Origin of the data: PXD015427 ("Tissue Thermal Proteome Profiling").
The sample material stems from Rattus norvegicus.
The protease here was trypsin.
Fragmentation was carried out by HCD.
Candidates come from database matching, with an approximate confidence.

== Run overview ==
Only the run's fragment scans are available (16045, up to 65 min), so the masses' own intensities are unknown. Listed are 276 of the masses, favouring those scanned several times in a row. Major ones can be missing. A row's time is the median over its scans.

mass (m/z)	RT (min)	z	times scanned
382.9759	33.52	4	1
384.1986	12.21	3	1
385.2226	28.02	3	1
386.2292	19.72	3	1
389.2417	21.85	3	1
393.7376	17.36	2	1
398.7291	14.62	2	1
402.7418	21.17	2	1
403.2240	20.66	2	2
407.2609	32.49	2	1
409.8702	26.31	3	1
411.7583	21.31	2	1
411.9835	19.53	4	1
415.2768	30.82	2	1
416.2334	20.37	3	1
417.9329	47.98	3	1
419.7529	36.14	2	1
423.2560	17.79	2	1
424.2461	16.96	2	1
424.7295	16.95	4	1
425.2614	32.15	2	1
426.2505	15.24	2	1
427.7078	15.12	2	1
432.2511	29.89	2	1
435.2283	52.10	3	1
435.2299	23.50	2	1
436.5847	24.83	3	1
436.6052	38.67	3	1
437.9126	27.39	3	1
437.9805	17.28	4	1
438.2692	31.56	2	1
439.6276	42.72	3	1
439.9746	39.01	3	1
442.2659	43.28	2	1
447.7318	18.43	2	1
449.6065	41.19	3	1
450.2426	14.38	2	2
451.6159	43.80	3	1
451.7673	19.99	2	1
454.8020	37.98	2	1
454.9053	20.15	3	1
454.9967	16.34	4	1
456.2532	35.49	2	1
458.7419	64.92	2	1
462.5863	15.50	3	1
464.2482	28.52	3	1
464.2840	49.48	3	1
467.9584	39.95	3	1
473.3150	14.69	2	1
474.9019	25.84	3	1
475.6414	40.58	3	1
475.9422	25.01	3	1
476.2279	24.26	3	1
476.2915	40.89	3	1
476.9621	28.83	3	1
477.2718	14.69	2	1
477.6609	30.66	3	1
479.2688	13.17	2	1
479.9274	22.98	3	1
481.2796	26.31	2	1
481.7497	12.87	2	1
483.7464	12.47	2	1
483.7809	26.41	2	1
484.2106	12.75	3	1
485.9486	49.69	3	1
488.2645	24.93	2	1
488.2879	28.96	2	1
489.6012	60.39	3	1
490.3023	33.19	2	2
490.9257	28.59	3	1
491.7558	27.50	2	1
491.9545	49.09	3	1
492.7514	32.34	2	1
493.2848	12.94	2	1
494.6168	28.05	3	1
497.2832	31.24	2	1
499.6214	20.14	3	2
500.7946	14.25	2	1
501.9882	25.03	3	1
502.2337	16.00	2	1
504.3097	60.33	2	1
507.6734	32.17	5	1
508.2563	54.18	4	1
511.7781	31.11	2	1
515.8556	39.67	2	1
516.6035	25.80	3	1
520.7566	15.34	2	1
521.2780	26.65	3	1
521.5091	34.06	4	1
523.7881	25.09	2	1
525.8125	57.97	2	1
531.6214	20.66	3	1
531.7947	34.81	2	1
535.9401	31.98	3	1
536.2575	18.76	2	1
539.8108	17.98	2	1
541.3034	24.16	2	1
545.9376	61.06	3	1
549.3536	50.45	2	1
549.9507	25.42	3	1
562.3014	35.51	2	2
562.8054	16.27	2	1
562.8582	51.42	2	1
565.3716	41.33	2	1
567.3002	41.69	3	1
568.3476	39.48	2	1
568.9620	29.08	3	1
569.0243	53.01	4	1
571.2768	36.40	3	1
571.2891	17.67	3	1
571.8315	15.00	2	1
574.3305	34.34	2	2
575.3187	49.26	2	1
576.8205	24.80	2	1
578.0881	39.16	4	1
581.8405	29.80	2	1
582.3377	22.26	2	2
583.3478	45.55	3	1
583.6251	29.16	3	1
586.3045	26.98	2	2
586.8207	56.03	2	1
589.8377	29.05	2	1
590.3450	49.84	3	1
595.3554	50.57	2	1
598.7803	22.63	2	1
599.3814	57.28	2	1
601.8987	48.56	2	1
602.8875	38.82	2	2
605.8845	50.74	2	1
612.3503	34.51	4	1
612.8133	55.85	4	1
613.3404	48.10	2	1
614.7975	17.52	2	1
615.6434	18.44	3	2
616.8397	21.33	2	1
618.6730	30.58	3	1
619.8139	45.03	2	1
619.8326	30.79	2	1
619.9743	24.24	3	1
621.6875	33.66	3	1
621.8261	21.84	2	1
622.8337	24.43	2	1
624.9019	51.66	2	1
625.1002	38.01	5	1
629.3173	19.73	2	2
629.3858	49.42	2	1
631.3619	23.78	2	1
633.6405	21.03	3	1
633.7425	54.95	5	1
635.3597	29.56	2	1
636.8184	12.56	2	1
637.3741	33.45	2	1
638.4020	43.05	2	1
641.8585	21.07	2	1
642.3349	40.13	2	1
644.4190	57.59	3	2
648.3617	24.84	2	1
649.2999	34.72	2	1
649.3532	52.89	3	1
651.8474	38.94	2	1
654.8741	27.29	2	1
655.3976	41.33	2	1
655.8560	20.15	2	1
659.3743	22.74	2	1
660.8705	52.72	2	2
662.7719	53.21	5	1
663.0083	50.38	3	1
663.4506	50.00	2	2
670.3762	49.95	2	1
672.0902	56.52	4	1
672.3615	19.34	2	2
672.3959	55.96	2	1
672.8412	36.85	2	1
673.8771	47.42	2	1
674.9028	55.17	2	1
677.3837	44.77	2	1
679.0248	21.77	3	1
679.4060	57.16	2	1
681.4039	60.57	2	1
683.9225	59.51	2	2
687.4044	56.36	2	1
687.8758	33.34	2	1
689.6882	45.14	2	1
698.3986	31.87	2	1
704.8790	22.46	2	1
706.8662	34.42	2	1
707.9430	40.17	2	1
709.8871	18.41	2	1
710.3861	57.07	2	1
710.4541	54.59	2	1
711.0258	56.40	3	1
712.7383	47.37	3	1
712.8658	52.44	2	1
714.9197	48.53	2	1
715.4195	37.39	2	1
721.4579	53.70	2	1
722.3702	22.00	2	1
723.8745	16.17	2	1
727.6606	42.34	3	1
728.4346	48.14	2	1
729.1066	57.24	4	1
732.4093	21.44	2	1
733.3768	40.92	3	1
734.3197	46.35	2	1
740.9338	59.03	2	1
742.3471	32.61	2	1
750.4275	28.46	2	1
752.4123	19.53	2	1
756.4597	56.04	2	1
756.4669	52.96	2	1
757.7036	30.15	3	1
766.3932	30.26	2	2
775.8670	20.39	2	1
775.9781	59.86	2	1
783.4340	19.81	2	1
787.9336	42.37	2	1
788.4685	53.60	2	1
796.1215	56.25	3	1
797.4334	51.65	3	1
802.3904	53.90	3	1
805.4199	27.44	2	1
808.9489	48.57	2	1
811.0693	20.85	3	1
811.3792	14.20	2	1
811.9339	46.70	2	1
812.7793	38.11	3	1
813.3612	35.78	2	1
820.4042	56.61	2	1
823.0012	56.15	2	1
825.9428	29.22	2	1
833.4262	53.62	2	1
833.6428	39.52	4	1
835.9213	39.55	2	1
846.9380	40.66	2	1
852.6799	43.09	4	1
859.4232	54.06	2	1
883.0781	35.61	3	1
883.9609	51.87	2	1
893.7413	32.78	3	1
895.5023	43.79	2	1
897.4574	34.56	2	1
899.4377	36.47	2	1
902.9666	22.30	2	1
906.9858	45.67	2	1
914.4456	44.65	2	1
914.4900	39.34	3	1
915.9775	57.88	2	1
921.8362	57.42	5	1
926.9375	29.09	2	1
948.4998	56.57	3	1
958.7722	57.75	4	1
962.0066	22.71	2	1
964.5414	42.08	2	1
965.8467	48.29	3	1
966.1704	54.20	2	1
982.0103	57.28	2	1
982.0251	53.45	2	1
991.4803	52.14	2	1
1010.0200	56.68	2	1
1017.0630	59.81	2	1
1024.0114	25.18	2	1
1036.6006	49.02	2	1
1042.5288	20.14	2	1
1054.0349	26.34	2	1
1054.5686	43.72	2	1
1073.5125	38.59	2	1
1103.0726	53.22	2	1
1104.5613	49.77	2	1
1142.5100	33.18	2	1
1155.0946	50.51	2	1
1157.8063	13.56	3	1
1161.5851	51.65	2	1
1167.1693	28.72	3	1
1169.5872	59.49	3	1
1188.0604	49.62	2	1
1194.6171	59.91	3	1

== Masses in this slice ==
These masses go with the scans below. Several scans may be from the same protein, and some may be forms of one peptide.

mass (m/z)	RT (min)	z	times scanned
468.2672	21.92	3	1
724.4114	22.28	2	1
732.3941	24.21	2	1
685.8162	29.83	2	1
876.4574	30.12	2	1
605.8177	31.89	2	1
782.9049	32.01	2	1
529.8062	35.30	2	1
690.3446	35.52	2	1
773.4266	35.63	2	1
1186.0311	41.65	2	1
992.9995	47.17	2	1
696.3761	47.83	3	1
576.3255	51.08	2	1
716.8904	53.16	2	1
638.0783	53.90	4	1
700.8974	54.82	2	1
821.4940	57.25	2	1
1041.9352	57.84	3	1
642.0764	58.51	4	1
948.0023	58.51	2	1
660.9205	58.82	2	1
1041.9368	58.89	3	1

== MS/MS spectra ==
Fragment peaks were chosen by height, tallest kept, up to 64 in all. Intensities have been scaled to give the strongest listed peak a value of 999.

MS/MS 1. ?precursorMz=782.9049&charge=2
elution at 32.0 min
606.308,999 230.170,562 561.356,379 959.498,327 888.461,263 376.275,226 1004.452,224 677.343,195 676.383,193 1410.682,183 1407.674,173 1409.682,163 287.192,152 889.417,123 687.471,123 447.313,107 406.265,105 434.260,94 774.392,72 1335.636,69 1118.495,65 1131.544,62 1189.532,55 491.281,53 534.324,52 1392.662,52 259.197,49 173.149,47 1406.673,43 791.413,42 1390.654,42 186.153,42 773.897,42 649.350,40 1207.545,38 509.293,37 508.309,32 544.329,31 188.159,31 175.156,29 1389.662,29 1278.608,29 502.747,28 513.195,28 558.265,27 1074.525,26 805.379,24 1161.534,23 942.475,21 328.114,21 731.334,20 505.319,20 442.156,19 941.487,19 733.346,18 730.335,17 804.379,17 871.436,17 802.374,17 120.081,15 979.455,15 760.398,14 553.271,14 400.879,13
Annotated peaks: y1 at 376.275, y2 at 447.313, y3 at 561.356, y4 at 676.383, y5 at 791.413, y6 at 888.461, y7 at 959.498, y8 at 1074.525, y9 at 1131.544, y10 at 1278.608, b1 at 287.192, b2 at 434.260, b3 at 491.281, b4 at 606.308, b5 at 677.343, b6 at 774.392, b7 at 889.417, b8 at 1004.452, b9 at 1118.495, b10 at 1189.532, y3-NH3 at 544.329, y6-NH3 at 871.436, y7-H2O at 941.487, y7-NH3 at 942.475, a1 at 259.197, a2 at 406.265, a5 at 649.350, a10 at 1161.534, prec-H2O^2 at 773.897, internal PDD at 328.114, internal PDDN at 442.156, internal PDDNA at 513.195, immonium F at 120.081, tag ion at 230.170
Suggested sequence: (tmt)-GFGDAPDDNAK(tmt) [near certain]

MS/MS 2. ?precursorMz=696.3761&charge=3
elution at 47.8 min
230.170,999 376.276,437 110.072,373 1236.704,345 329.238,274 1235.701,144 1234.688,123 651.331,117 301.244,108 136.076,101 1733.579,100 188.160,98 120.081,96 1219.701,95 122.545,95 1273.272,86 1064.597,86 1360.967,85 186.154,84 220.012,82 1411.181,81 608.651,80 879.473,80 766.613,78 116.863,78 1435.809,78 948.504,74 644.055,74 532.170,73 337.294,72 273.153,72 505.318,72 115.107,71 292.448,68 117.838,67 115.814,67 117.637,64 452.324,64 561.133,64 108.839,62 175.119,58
Annotated peaks: -
Suggested sequence: unassigned

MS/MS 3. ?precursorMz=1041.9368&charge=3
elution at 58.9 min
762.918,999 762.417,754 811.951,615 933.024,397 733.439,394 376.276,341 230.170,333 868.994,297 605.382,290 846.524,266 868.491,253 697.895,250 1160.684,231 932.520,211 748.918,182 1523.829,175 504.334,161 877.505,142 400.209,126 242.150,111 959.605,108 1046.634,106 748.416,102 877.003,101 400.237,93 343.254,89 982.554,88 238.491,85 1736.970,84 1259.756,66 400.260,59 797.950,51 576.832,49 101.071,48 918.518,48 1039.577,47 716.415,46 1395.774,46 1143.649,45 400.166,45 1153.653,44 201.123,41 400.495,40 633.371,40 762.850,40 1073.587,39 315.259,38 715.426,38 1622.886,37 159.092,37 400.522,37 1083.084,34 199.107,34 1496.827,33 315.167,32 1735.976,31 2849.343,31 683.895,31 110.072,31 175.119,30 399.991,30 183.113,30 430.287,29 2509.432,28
Annotated peaks: y1 at 376.276, y2 at 504.334, y3 at 605.382, y4 at 733.439, y5 at 846.524, y6 at 959.605, y7 at 1046.634, y8 at 1160.684, y9 at 1259.756, b1 at 343.254, b2 at 430.287, b9^2 at 576.832, b10^2 at 633.371, b11^2 at 697.895, b12 at 1523.829, b12^2 at 762.417, b13 at 1622.886, b13^2 at 811.951, b14 at 1735.976, b14^2 at 868.491, b15^2 at 932.520, y4-H2O at 715.426, y4-NH3 at 716.415, y8-NH3 at 1143.649, b18-H2O^2 at 1073.587, a1 at 315.259, internal SL-H2O at 183.113, internal PT at 199.107, internal SL at 201.123, internal LQ at 242.150, internal NSL at 315.167, immonium Q at 101.071, tag ion at 230.170, b12^2 iso1 at 762.918, b14^2 iso1 at 868.994, b15^2 iso1 at 933.024, b14 iso1 at 1736.970
Suggested sequence: (tmt)-LSPRPTAAELEEVLQVNSLIQTQK(tmt) as its M+1 isotope [toss-up] / (tmt)-LSPRPTAAELEEVLQ(deam)VNSLIQTQK(tmt) [toss-up]
A deamidated peptide is hard to tell from a heavier isotope of the unmodified one.

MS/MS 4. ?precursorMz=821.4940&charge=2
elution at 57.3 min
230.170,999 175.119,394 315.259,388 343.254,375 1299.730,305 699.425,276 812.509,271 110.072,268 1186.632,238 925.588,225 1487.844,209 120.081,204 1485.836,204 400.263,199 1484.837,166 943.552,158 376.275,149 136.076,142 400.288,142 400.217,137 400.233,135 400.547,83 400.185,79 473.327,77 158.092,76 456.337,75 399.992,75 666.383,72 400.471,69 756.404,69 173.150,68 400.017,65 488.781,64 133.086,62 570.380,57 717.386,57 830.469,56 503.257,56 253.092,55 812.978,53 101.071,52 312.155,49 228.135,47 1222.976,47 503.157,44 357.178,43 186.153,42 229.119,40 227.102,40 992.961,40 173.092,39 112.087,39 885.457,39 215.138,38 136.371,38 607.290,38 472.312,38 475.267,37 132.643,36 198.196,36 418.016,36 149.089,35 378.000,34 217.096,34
Annotated peaks: y1 at 175.119, y4 at 503.257, y6 at 717.386, y7 at 830.469, y8 at 943.552, y10 at 1186.632, y11 at 1299.730, b1 at 343.254, b2 at 456.337, b3 at 570.380, b4 at 699.425, b5 at 812.509, b6 at 925.588, y1-NH3 at 158.092, a1 at 315.259, prec-NH3^2 at 812.978, internal INE at 357.178, immonium Q at 101.071, immonium R-NH3 at 112.087, tag ion at 230.170
Suggested sequence: (tmt)-IINELILTAQER [near certain]

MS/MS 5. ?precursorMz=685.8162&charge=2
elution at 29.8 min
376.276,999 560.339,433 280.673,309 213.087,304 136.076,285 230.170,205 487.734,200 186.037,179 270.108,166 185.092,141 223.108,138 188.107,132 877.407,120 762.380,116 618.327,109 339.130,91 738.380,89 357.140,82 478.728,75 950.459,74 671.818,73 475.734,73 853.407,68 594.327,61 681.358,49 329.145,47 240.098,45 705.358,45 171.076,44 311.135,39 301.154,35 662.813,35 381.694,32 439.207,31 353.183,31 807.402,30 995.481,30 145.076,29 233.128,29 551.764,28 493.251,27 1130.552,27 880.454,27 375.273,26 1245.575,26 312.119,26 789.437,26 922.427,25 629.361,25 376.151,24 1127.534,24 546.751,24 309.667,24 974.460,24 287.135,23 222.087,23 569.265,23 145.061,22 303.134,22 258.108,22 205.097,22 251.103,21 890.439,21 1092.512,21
Annotated peaks: -
Suggested sequence: no reliable match

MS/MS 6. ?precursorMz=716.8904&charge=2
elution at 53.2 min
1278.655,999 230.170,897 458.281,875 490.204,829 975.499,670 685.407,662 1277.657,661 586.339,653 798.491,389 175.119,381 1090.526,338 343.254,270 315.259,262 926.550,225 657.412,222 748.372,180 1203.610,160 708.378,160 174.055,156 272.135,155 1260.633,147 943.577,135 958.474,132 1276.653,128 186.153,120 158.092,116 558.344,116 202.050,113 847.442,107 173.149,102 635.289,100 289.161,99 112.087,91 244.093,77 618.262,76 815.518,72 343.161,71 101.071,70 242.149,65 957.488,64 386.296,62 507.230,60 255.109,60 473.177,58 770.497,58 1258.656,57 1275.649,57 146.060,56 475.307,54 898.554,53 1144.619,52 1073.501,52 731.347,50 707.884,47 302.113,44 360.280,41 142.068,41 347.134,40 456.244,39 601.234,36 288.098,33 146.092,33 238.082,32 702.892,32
Annotated peaks: y1 at 175.119, y2 at 289.161, y3 at 507.230, y4 at 635.289, y5 at 748.372, y6 at 847.442, y7 at 975.499, y8 at 1090.526, b1 at 343.254, b2 at 458.281, b3 at 586.339, b4 at 685.407, b5 at 798.491, b6 at 926.550, b7 at 1144.619, b8 at 1258.656, y1-NH3 at 158.092, y2-NH3 at 272.135, y3-NH3 at 490.204, y4-NH3 at 618.262, y5-NH3 at 731.347, y7-NH3 at 958.474, y8-NH3 at 1073.501, a1 at 315.259, a3 at 558.344, a4 at 657.412, a5 at 770.497, a6 at 898.554, prec-H2O^2 at 707.884, prec-NH3^2 at 708.378, internal LQ at 242.149, internal DQ at 244.093, internal DQV at 343.161, internal QW(diox) at 347.134, internal DQVL at 456.244, immonium Q at 101.071, immonium R-NH3 at 112.087, tag ion at 230.170
Suggested sequence: (tmt)-LDQVLQW(diox)NR [very likely]

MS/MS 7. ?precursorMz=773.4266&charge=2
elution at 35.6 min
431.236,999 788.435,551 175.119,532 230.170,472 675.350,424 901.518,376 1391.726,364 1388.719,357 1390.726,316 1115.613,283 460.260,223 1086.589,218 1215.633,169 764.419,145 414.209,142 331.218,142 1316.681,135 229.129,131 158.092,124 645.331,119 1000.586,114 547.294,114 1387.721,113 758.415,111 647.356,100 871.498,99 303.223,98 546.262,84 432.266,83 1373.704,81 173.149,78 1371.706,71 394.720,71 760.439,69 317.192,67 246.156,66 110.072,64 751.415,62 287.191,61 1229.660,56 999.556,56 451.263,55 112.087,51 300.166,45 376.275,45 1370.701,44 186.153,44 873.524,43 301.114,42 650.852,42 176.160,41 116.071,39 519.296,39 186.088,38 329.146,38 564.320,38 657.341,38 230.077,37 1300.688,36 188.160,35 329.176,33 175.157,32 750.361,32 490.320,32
Annotated peaks: y1 at 175.119, y2 at 246.156, y3 at 317.192, y4 at 431.236, y5 at 546.262, y6 at 645.331, y7 at 758.415, y8 at 871.498, y9 at 999.556, y10 at 1086.589, y11 at 1215.633, b1 at 331.218, b2 at 460.260, b3 at 547.294, b4 at 675.350, b5 at 788.435, b6 at 901.518, b7 at 1000.586, b8 at 1115.613, b9 at 1229.660, b10 at 1300.688, y1-NH3 at 158.092, y2-NH3 at 229.129, y3-NH3 at 300.166, y4-NH3 at 414.209, b4-H2O at 657.341, a1 at 303.223, a2 at 432.266, a3 at 519.296, a4 at 647.356, a5 at 760.439, a6 at 873.524, prec-H2O^2 at 764.419, internal NA at 186.088, internal DN at 230.077, internal DNA at 301.114, internal VDN at 329.146, immonium R-NH3 at 112.087, tag ion at 230.170
Suggested sequence: (tmt)-TESQLIVDNAAR [near certain]

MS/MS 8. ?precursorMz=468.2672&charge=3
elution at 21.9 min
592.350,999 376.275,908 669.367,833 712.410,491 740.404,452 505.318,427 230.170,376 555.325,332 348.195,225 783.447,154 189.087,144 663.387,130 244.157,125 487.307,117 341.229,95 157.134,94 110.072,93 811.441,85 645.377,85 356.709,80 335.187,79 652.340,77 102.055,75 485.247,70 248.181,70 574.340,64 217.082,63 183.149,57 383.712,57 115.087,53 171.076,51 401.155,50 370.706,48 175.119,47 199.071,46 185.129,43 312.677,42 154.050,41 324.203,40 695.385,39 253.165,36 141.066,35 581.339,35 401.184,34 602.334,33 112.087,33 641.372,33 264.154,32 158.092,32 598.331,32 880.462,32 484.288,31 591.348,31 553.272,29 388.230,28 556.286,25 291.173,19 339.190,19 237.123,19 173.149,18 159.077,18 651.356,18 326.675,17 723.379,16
Annotated peaks: y1 at 376.275, y2 at 505.318, y2^2 at 253.165, y3 at 592.350, y4 at 663.387, b2 at 185.129, b3 at 341.229, b5 at 555.325, b6 at 669.367, b6^2 at 335.187, b7 at 740.404, b7^2 at 370.706, b8 at 811.441, y2-H2O at 487.307, y2-H2O^2 at 244.157, y3-H2O at 574.340, y4-H2O at 645.377, b3-NH3 at 324.203, b6-H2O at 651.356, b6-NH3 at 652.340, b6-NH3^2 at 326.675, b7-NH3 at 723.379, b9-H2O at 880.462, a2 at 157.134, a6 at 641.372, a7 at 712.410, a8 at 783.447, internal AS-H2O at 141.066, internal AS at 159.077, internal SE-CO at 189.087, internal SE-H2O at 199.071, internal SE at 217.082, internal LRVD at 484.288, internal RVDN at 485.247, immonium E at 102.055, immonium R-NH3 at 112.087, tag ion at 230.170
Suggested sequence: ALRVDNAASEK(tmt) [near certain]

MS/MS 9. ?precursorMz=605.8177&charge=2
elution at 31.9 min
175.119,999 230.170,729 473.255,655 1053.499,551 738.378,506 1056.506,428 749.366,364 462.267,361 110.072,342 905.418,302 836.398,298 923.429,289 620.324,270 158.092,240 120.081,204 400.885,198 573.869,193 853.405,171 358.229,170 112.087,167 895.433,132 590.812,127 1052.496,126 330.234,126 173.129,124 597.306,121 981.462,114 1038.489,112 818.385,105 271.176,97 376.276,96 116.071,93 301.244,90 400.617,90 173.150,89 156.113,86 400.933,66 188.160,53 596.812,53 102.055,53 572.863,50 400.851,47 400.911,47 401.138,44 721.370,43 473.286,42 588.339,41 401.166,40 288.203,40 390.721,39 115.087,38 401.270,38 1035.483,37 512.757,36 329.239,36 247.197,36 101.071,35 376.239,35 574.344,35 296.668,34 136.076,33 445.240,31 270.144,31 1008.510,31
Annotated peaks: y1 at 175.119, y2 at 288.203, y4 at 462.267, y6 at 738.378, y7 at 853.405, b1 at 358.229, b2 at 473.255, b3 at 620.324, b4 at 749.366, b5 at 836.398, b6 at 923.429, y1-NH3 at 158.092, y2-NH3 at 271.176, y4-NH3 at 445.240, b5-H2O at 818.385, b6-H2O at 905.418, a1 at 330.234, a4 at 721.370, a6 at 895.433, prec-H2O^2 at 596.812, prec-NH3^2 at 597.306, immonium Q at 101.071, immonium E at 102.055, immonium R-NH3 at 112.087, immonium F at 120.081, tag ion at 230.170
Suggested sequence: (tmt)-QDFESSIR [near certain]

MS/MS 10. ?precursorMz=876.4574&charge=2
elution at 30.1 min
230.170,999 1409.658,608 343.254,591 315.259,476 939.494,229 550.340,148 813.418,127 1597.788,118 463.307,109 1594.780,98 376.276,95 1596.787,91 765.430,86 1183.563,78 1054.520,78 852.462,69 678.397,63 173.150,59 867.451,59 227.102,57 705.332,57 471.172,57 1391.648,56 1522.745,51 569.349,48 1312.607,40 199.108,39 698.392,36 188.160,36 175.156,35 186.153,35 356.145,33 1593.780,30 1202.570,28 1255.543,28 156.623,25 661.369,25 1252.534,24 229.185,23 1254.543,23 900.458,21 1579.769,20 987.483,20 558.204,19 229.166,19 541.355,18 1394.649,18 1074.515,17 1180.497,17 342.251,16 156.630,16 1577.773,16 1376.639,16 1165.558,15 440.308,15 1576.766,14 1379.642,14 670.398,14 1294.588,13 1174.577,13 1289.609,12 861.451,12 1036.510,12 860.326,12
Annotated peaks: y1 at 376.276, y2 at 463.307, y3 at 550.340, y4 at 678.397, y5 at 765.430, y6 at 852.462, y7 at 939.494, y8 at 1054.520, y9 at 1183.563, y10 at 1312.607, y11 at 1409.658, y11^2 at 705.332, b1 at 343.254, b2 at 440.308, b3 at 569.349, b4 at 698.392, b5 at 813.418, b6 at 900.458, b7 at 987.483, b8 at 1074.515, b9 at 1202.570, b10 at 1289.609, b11 at 1376.639, y4-NH3 at 661.369, y8-H2O at 1036.510, y9-H2O at 1165.558, y10-H2O at 1294.588, y11-H2O at 1391.648, a1 at 315.259, a3 at 541.355, a4 at 670.398, a9 at 1174.577, prec-H2O^2 at 867.451, internal PE-CO at 199.108, internal PE at 227.102, internal PEE at 356.145, internal PEED at 471.172, internal PEEDS at 558.204, tag ion at 230.170
Suggested sequence: (tmt)-LPEEDSSSQSSK(tmt) [near certain]

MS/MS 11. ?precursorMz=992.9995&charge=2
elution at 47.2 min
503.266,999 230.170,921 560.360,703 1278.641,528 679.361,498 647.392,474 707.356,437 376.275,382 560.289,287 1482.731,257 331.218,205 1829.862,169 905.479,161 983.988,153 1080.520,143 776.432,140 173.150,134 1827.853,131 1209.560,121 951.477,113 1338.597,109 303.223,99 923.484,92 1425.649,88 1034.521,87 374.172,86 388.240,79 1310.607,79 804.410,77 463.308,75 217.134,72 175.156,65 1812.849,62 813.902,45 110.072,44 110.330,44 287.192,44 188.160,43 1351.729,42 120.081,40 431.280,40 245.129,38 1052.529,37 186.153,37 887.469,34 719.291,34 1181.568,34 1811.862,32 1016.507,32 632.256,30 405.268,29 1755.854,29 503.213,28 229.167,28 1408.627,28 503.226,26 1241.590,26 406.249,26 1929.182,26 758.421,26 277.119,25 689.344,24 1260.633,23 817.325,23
Annotated peaks: y1 at 376.275, y2 at 463.308, y3 at 560.360, y4 at 647.392, y5 at 776.432, y6 at 905.479, y7 at 1034.521, y9 at 1278.641, y11 at 1482.731, b1 at 331.218, b2 at 388.240, b3 at 503.266, b4 at 560.289, b5 at 707.356, b6 at 804.410, b7 at 951.477, b8 at 1080.520, b9 at 1209.560, b10 at 1338.597, b11 at 1425.649, y5-H2O at 758.421, y6-H2O at 887.469, y7-H2O at 1016.507, y9-H2O at 1260.633, b5-H2O at 689.344, a1 at 303.223, a5 at 679.361, a7 at 923.484, a8 at 1052.529, a9 at 1181.568, a10 at 1310.607, prec-H2O^2 at 983.988, internal FP-CO at 217.134, internal FP at 245.129, internal FE at 277.119, internal PFE at 374.172, internal PFEE at 503.213, internal PFEEE at 632.256, internal PFEEES at 719.291, immonium F at 120.081, tag ion at 230.170
Suggested sequence: (tmt)-TGDGFPFEEESPSK(tmt) [near certain]

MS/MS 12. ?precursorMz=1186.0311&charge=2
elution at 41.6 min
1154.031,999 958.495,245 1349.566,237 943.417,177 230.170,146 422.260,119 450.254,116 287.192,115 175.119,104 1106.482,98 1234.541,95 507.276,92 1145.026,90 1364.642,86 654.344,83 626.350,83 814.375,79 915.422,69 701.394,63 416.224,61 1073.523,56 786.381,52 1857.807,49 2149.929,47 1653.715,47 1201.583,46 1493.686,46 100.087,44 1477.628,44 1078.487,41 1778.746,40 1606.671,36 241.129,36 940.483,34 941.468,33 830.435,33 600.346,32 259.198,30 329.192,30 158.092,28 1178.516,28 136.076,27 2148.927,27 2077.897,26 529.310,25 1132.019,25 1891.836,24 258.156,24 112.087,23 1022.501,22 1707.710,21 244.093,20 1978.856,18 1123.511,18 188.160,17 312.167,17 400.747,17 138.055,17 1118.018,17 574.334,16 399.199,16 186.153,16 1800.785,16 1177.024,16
Annotated peaks: y1 at 175.119, y9 at 1022.501, b1 at 287.192, b2 at 450.254, b3 at 507.276, b4 at 654.344, b5 at 814.375, b6 at 943.417, b7 at 1106.482, b8 at 1234.541, b9 at 1349.566, b10 at 1477.628, b11 at 1606.671, b12 at 1707.710, b13 at 1778.746, b14 at 1891.836, b15 at 1978.856, y1-NH3 at 158.092, y2-CH4SO at 258.156, y3-CH4SO at 329.192, y4-CH4SO at 416.224, y5-CH4SO at 529.310, y6-CH4SO at 600.346, y7-CH4SO at 701.394, y8-CH4SO at 830.435, y9-CH4SO at 958.495, y10-CH4SO at 1073.523, y11-CH4SO at 1201.583, y12-CH4SO at 1364.642, y13-CH4SO at 1493.686, y14-CH4SO at 1653.715, y15-CH4SO at 1800.785, y16-CH4SO at 1857.807, a1 at 259.198, a2 at 422.260, a4 at 626.350, a5 at 786.381, a6 at 915.422, a7 at 1078.487, prec-CH4SO^2 at 1154.031, prec-H2O^2 at 1177.024, immonium R-NH3 at 112.087, immonium Y at 136.076, tag ion at 230.170
Suggested sequence: (tmt)-GYGFC(cam)EYQDQETALSAM(ox)R [near certain]

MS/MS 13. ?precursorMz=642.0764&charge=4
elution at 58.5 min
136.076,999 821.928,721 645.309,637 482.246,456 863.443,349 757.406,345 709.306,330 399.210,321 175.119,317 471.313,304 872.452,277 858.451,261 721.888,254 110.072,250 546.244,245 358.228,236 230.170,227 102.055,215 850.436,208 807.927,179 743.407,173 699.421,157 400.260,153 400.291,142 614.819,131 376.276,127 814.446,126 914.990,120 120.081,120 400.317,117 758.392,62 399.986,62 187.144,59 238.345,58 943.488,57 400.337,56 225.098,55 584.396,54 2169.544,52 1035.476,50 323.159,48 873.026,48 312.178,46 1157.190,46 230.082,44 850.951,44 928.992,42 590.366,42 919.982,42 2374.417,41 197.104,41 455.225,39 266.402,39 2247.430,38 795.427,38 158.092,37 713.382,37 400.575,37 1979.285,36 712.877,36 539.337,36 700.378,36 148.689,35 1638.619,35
Annotated peaks: y1 at 175.119, y2 at 312.178, y3 at 399.210, y4 at 546.244, y5 at 709.306, b1 at 358.228, b2 at 471.313, b3 at 584.396, b4 at 699.421, b5 at 814.446, b6 at 943.488, b8^2 at 614.819, b10^2 at 721.888, b11^2 at 757.406, b12^2 at 821.928, b13^2 at 872.452, b14^2 at 928.992, y1-NH3 at 158.092, y4-CH4SO at 482.246, y5-CH4SO at 645.309, y6-CH4SO at 758.392, b10-H2O^2 at 712.877, b13-H2O^2 at 863.443, b14-H2O^2 at 919.982, internal SH-CO at 197.104, internal SH at 225.098, immonium E at 102.055, immonium H at 110.072, immonium Y at 136.076, tag ion at 230.170, b10-H2O^2 iso1 at 713.382
Suggested sequence: (tmt)-QLLDDEERITAETLYM(ox)SHR [near certain]

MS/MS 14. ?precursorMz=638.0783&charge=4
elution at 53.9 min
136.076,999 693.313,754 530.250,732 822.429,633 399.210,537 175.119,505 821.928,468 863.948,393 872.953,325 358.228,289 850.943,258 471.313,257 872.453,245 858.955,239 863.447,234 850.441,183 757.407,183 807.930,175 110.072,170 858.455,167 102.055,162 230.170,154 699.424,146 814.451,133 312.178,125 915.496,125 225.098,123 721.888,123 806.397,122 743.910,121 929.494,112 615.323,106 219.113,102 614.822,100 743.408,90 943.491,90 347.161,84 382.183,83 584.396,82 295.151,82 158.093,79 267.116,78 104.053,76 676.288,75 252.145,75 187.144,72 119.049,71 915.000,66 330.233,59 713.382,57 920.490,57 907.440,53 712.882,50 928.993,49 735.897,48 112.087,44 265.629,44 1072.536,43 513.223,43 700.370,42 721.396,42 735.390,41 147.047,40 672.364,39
Against scan 13, this peptide measures about 15.99 Da lighter. Shared peaks include that scan's b10^2, b11^2, b12^2, b13^2, b14^2, y1, y2 and y3. Moved by the same mass: that scan's y4 to 530.250, y5 to 693.313.
Annotated peaks: y1 at 175.119, y2 at 312.178, y3 at 399.210, y4 at 530.250, y4^2 at 265.629, y5 at 693.313, y5^2 at 347.161, y6 at 806.397, y7 at 907.440, b1 at 358.228, b2 at 471.313, b3 at 584.396, b4 at 699.424, b5 at 814.451, b6 at 943.491, b7 at 1072.536, b8^2 at 614.822, b10^2 at 721.888, b11^2 at 757.407, b12^2 at 821.928, b13^2 at 872.453, b14^2 at 928.993, y1-NH3 at 158.093, y2-NH3 at 295.151, y3-NH3 at 382.183, y4-NH3 at 513.223, y5-NH3 at 676.288, b10-H2O^2 at 712.882, b13-H2O^2 at 863.447, a1 at 330.233, a6 at 915.496, internal SH at 225.098, immonium E at 102.055, immonium M at 104.053, immonium H at 110.072, immonium R-NH3 at 112.087, immonium Y at 136.076, tag ion at 230.170, b8^2 iso1 at 615.323, b10-H2O^2 iso1 at 713.382, b12^2 iso1 at 822.429, b13-H2O^2 iso1 at 863.948, b13^2 iso1 at 872.953
Suggested sequence: (tmt)-QLLDDEERITAETLYMSHR [near certain]

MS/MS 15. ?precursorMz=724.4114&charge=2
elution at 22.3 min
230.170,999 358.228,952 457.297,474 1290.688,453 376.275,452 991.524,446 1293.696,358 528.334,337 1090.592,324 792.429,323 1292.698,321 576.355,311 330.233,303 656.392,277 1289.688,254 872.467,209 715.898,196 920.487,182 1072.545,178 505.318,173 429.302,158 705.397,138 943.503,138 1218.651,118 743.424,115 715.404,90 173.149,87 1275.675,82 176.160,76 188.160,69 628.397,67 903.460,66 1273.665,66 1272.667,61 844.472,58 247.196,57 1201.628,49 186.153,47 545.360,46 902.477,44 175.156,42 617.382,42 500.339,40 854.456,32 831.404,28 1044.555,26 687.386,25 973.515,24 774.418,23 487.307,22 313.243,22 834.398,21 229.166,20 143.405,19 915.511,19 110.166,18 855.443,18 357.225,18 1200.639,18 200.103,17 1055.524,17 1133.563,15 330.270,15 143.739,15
Annotated peaks: y1 at 376.275, y2 at 505.318, y3 at 576.355, y4 at 705.397, y5 at 792.429, y6 at 920.487, y7 at 991.524, y8 at 1090.592, b1 at 358.228, b2 at 457.297, b3 at 528.334, b4 at 656.392, b5 at 743.424, b6 at 872.467, b7 at 943.503, b8 at 1072.545, y2-H2O at 487.307, y4-H2O at 687.386, y5-H2O at 774.418, y6-H2O at 902.477, y6-NH3 at 903.460, y7-H2O at 973.515, b6-H2O at 854.456, b6-NH3 at 855.443, b8-NH3 at 1055.524, a1 at 330.233, a2 at 429.302, a3 at 500.339, a4 at 628.397, a6 at 844.472, a7 at 915.511, a8 at 1044.555, prec-H2O^2 at 715.404, prec-NH3^2 at 715.898, internal AQ at 200.103, tag ion at 230.170
Suggested sequence: (tmt)-QVAQSEAEK(tmt) [near certain]

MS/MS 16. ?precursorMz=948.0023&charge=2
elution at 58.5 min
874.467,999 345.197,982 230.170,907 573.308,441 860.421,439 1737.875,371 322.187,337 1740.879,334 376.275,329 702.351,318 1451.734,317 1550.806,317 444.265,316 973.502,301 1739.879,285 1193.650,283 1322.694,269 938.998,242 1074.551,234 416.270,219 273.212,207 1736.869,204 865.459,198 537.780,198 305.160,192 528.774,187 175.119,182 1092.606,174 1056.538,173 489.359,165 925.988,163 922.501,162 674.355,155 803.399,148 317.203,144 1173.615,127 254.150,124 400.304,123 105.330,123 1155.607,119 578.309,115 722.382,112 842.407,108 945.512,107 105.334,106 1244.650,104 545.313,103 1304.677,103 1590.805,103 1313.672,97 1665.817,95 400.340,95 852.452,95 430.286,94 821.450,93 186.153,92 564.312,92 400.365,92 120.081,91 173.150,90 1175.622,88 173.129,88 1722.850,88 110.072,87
Annotated peaks: y2 at 322.187, y4 at 564.312, y6 at 722.382, y7 at 821.450, y8 at 922.501, y10 at 1092.606, y11 at 1193.650, y12 at 1322.694, y13 at 1451.734, y14 at 1550.806, b1 at 345.197, b2 at 444.265, b3 at 573.308, b4 at 702.351, b5 at 803.399, b6 at 860.421, b7 at 973.502, b8 at 1074.551, b9 at 1173.615, b10 at 1244.650, b14^2 at 865.459, y2-NH3 at 305.160, y12-H2O at 1304.677, b6-H2O at 842.407, b8-H2O at 1056.538, b9-H2O at 1155.607, b11-H2O at 1313.672, a1 at 317.203, a2 at 416.270, a3 at 545.313, a4 at 674.355, a7 at 945.512, prec-H2O^2 at 938.998, immonium F at 120.081, tag ion at 230.170
Suggested sequence: (tmt)-DVEETGITVASLERF [near certain]

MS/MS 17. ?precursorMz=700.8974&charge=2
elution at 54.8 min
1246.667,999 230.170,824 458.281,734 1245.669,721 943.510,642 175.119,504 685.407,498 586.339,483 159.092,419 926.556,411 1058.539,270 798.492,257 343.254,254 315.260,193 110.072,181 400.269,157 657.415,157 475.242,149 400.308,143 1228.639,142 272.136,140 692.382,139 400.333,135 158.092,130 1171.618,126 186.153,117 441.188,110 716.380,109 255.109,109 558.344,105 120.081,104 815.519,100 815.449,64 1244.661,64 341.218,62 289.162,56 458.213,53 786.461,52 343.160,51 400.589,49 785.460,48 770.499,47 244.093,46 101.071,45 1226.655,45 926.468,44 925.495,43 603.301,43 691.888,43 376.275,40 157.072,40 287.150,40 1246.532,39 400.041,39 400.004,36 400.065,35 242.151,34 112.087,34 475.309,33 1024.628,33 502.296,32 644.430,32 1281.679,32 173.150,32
Against scan 6, this peptide measures about 31.99 Da lighter. Recurring here: that scan's b1, b2, b3, b4, b5, b6, y1 and y2. Moved by the same mass: scan 6's y3 to 475.242, y4 to 603.301, y5 to 716.380, y6 to 815.449, y7 to 943.510.
Annotated peaks: y1 at 175.119, y2 at 289.162, y3 at 475.242, y4 at 603.301, y5 at 716.380, y6 at 815.449, y7 at 943.510, y8 at 1058.539, b1 at 343.254, b2 at 458.281, b3 at 586.339, b4 at 685.407, b5 at 798.492, b6 at 926.556, y1-NH3 at 158.092, y2-NH3 at 272.136, y3-NH3 at 458.213, a1 at 315.260, a3 at 558.344, a4 at 657.415, a5 at 770.499, prec-H2O^2 at 691.888, prec-NH3^2 at 692.382, internal LQ at 242.151, internal DQ at 244.093, internal QVL at 341.218, internal DQV at 343.160, immonium Q at 101.071, immonium R-NH3 at 112.087, immonium W at 159.092, tag ion at 230.170
Suggested sequence: (tmt)-LDQVLQWNR [near certain]

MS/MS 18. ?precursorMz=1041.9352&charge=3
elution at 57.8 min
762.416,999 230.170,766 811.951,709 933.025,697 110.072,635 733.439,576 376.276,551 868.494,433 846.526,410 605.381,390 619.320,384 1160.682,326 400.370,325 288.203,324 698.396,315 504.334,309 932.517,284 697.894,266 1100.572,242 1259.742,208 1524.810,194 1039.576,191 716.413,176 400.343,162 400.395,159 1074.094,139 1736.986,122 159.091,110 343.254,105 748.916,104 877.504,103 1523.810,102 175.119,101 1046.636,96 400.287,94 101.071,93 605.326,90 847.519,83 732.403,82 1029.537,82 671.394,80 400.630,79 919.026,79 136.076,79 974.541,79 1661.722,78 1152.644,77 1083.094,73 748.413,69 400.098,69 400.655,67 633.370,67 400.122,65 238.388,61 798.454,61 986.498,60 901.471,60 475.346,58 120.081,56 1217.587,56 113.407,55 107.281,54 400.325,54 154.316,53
Annotated peaks: y1 at 376.276, y2 at 504.334, y3 at 605.381, y4 at 733.439, y5 at 846.526, y7 at 1046.636, y8 at 1160.682, y9 at 1259.742, b1 at 343.254, b9 at 1152.644, b10^2 at 633.370, b11^2 at 697.894, b12 at 1523.810, b12^2 at 762.416, b13^2 at 811.951, b14^2 at 868.494, b15^2 at 932.517, y4-NH3 at 716.413, immonium Q at 101.071, tag ion at 230.170, b11^2 iso1 at 698.396, b15^2 iso1 at 933.025, b12 iso1 at 1524.810
Suggested sequence: (tmt)-LSPRPTAAELEEVLQVNSLIQTQK(tmt) as its M+1 isotope [near certain]

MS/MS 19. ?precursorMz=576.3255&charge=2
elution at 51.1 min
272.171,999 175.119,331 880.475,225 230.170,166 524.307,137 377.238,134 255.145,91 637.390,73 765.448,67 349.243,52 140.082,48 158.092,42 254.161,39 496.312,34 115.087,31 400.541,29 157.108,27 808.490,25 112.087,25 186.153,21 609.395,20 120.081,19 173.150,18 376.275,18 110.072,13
Annotated peaks: y1 at 175.119, y2 at 272.171, b1 at 377.238, b2 at 524.307, b3 at 637.390, b4 at 765.448, b5 at 880.475, y1-H2O at 157.108, y1-NH3 at 158.092, y2-H2O at 254.161, y2-NH3 at 255.145, a1 at 349.243, a2 at 496.312, a3 at 609.395, immonium R-NH3 at 112.087, immonium F at 120.081, tag ion at 230.170
Suggested sequence: (tmt)-FFLQDPR [near certain]

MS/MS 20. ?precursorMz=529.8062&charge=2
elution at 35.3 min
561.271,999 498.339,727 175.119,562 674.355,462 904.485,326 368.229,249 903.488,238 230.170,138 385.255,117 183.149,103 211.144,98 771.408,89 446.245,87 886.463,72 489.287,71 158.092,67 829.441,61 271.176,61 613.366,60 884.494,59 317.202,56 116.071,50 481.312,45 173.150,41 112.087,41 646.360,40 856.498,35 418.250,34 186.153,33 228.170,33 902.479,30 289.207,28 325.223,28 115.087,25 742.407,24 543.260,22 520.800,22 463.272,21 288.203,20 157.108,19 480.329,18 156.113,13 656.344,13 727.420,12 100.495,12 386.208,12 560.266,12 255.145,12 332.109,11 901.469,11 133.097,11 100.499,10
Annotated peaks: y1 at 175.119, y2 at 288.203, y3 at 385.255, y4 at 498.339, y5 at 613.366, y6 at 742.407, b1 at 317.202, b2 at 446.245, b3 at 561.271, b4 at 674.355, b5 at 771.408, b6 at 884.494, y1-H2O at 157.108, y1-NH3 at 158.092, y2-NH3 at 271.176, y3-NH3 at 368.229, y4-H2O at 480.329, y4-NH3 at 481.312, b3-H2O at 543.260, b4-H2O at 656.344, a1 at 289.207, a2 at 418.250, a4 at 646.360, a6 at 856.498, prec-H2O^2 at 520.800, internal LP-CO at 183.149, internal LP at 211.144, immonium R-NH3 at 112.087, tag ion at 230.170
Suggested sequence: (tmt)-SEDLPLR [near certain]

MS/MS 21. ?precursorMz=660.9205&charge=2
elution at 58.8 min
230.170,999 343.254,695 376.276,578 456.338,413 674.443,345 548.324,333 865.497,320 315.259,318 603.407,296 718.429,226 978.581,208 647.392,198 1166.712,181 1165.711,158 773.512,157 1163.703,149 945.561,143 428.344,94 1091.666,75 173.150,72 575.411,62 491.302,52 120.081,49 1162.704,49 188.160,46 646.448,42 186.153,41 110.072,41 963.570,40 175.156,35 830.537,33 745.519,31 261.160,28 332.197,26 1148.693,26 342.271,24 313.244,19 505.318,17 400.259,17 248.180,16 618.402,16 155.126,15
Annotated peaks: y1 at 376.276, y2 at 491.302, y3 at 548.324, y4 at 647.392, y5 at 718.429, y6 at 865.497, y7 at 978.581, b1 at 343.254, b2 at 456.338, b3 at 603.407, b4 at 674.443, b5 at 773.512, b6 at 830.537, b7 at 945.561, a1 at 315.259, a2 at 428.344, a3 at 575.411, a4 at 646.448, a5 at 745.519, internal IF at 261.160, internal IFA at 332.197, immonium F at 120.081, tag ion at 230.170
Suggested sequence: (tmt)-LIFAVGDK(tmt) [near certain]

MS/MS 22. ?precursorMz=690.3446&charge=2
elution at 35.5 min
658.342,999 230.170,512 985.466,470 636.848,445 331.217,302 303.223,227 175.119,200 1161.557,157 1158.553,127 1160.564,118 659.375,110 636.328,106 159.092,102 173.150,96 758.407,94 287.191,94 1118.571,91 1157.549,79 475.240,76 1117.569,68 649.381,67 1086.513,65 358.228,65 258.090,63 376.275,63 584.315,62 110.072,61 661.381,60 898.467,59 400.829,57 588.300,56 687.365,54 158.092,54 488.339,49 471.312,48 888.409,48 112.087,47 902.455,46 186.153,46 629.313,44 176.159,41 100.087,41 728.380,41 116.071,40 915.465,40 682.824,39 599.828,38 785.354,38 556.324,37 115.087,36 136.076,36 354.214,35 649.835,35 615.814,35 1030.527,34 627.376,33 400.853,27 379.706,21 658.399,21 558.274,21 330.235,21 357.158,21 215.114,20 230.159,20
Annotated peaks: y1 at 175.119, y4 at 475.240, b1 at 331.217, b3 at 588.300, b4 at 687.365, b5 at 758.407, y1-NH3 at 158.092, y2-NH3 at 215.114, y5-CH4SO at 558.274, y6-CH4SO at 629.313, y7-CH4SO at 728.380, y8-CH4SO at 888.409, y9-CH4SO at 985.466, b7-CH4SO at 898.467, a1 at 303.223, a4 at 659.375, prec-CH4SO^2 at 658.342, immonium R-NH3 at 112.087, immonium W at 159.092, tag ion at 230.170
Suggested sequence: (tmt)-TPC(cam)VAM(ox)GWGR [likely]

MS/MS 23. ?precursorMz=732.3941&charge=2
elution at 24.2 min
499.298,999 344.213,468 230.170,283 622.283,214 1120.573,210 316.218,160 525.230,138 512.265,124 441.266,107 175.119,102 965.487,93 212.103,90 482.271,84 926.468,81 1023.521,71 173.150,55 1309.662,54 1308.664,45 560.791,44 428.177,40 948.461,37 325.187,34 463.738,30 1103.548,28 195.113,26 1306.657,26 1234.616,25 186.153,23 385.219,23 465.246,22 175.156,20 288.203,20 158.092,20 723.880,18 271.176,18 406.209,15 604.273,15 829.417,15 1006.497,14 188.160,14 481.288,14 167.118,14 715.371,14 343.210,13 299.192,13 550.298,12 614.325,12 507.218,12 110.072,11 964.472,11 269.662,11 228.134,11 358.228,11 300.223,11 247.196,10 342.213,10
Annotated peaks: y1 at 175.119, y2 at 288.203, y4 at 499.298, y5 at 614.325, y6 at 715.371, y7 at 829.417, y8 at 926.468, y8^2 at 463.738, y9 at 1023.521, y9^2 at 512.265, y10 at 1120.573, y10^2 at 560.791, b1 at 344.213, b2 at 441.266, b7 at 965.487, y1-NH3 at 158.092, y2-NH3 at 271.176, y3-NH3 at 385.219, y4-H2O at 481.288, y4-NH3 at 482.271, y7-H2O^2 at 406.209, y9-NH3 at 1006.497, y10-NH3 at 1103.548, b7-NH3 at 948.461, a1 at 316.218, prec-NH3^2 at 723.880, internal PP-CO at 167.118, internal PP at 195.113, internal PN at 212.103, internal NL at 228.134, internal PNL at 325.187, internal PNTD at 428.177, internal PPNTD at 525.230, internal PPPNTD at 622.283, tag ion at 230.170
Suggested sequence: (tmt)-NPPPNTDPNLR [near certain]

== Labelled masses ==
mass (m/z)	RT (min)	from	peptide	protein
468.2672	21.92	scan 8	ALRVDNAASEK(tmt)	Cstf2t
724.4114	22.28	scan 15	(tmt)-QVAQSEAEK(tmt)	Zc3h15
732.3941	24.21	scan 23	(tmt)-NPPPNTDPNLR	Fubp3
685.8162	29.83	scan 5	unknown	-
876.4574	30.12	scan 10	(tmt)-LPEEDSSSQSSK(tmt)	Helb
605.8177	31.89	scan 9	(tmt)-QDFESSIR	Helb
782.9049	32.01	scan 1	(tmt)-GFGDAPDDNAK(tmt)	Helb
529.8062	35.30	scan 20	(tmt)-SEDLPLR	Esyt1
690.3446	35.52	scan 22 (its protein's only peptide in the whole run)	(tmt)-TPC(cam)VAM(ox)GWGR (uncertain)	Elane, if the peptide is right (rests on one peptide)
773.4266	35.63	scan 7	(tmt)-TESQLIVDNAAR	Helb
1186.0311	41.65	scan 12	(tmt)-GYGFC(cam)EYQDQETALSAM(ox)R	Cstf2t
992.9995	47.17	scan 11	(tmt)-TGDGFPFEEESPSK(tmt)	Helb
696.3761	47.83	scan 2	unknown	-
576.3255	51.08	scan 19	(tmt)-FFLQDPR	Esyt1
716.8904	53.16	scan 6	(tmt)-LDQVLQW(diox)NR	Esyt1
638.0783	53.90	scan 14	(tmt)-QLLDDEERITAETLYMSHR	Esyt1
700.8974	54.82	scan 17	(tmt)-LDQVLQWNR	Esyt1
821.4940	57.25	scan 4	(tmt)-IINELILTAQER	Fubp3
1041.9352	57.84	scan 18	(tmt)-LSPRPTAAELEEVLQVNSLIQTQK(tmt) as its M+1 isotope	Esyt1
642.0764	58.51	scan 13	(tmt)-QLLDDEERITAETLYM(ox)SHR	Esyt1
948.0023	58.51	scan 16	(tmt)-DVEETGITVASLERF	Zc3h15
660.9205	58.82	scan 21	(tmt)-LIFAVGDK(tmt)	Helb
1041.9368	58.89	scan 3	(tmt)-LSPRPTAAELEEVLQVNSLIQTQK(tmt) as its M+1 isotope (uncertain)	Esyt1

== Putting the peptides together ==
- Scans 1, 7, 9, 10, 11 and 21: 6 peptides of DNA helicase B (Helb, D4AAN8). These scans cover residues 638-649, 684-695, 757-764, 788-798, 801-808 and 1018-1031 of its 1087 residues.
- Scans 3, 6, 13, 14, 17, 18, 19 and 20: 5 peptides of Extended synaptotagmin-1 (Esyt1, Q9Z1X1). These scans cover residues 99-117, 450-458, 523-529, 757-780 and 796-802 of its 1088 residues.
- Scans 4 and 23: 2 peptides of Far upstream element binding protein 3 (Fubp3, G3V829). These scans cover residues 316-327 and 393-403 of its 575 residues.
- Scans 8 and 12: 2 peptides of Cleavage stimulation factor subunit 2, tau variant (Cstf2t, A0ABK0L6W5). These scans cover residues 58-75 and 86-96 of its 629 residues.
- Scans 15 and 16: 2 peptides of Zinc finger CCCH domain-containing protein 15 (Zc3h15, Q6U6G5). These scans cover residues 59-67 and 341-355 of its 426 residues.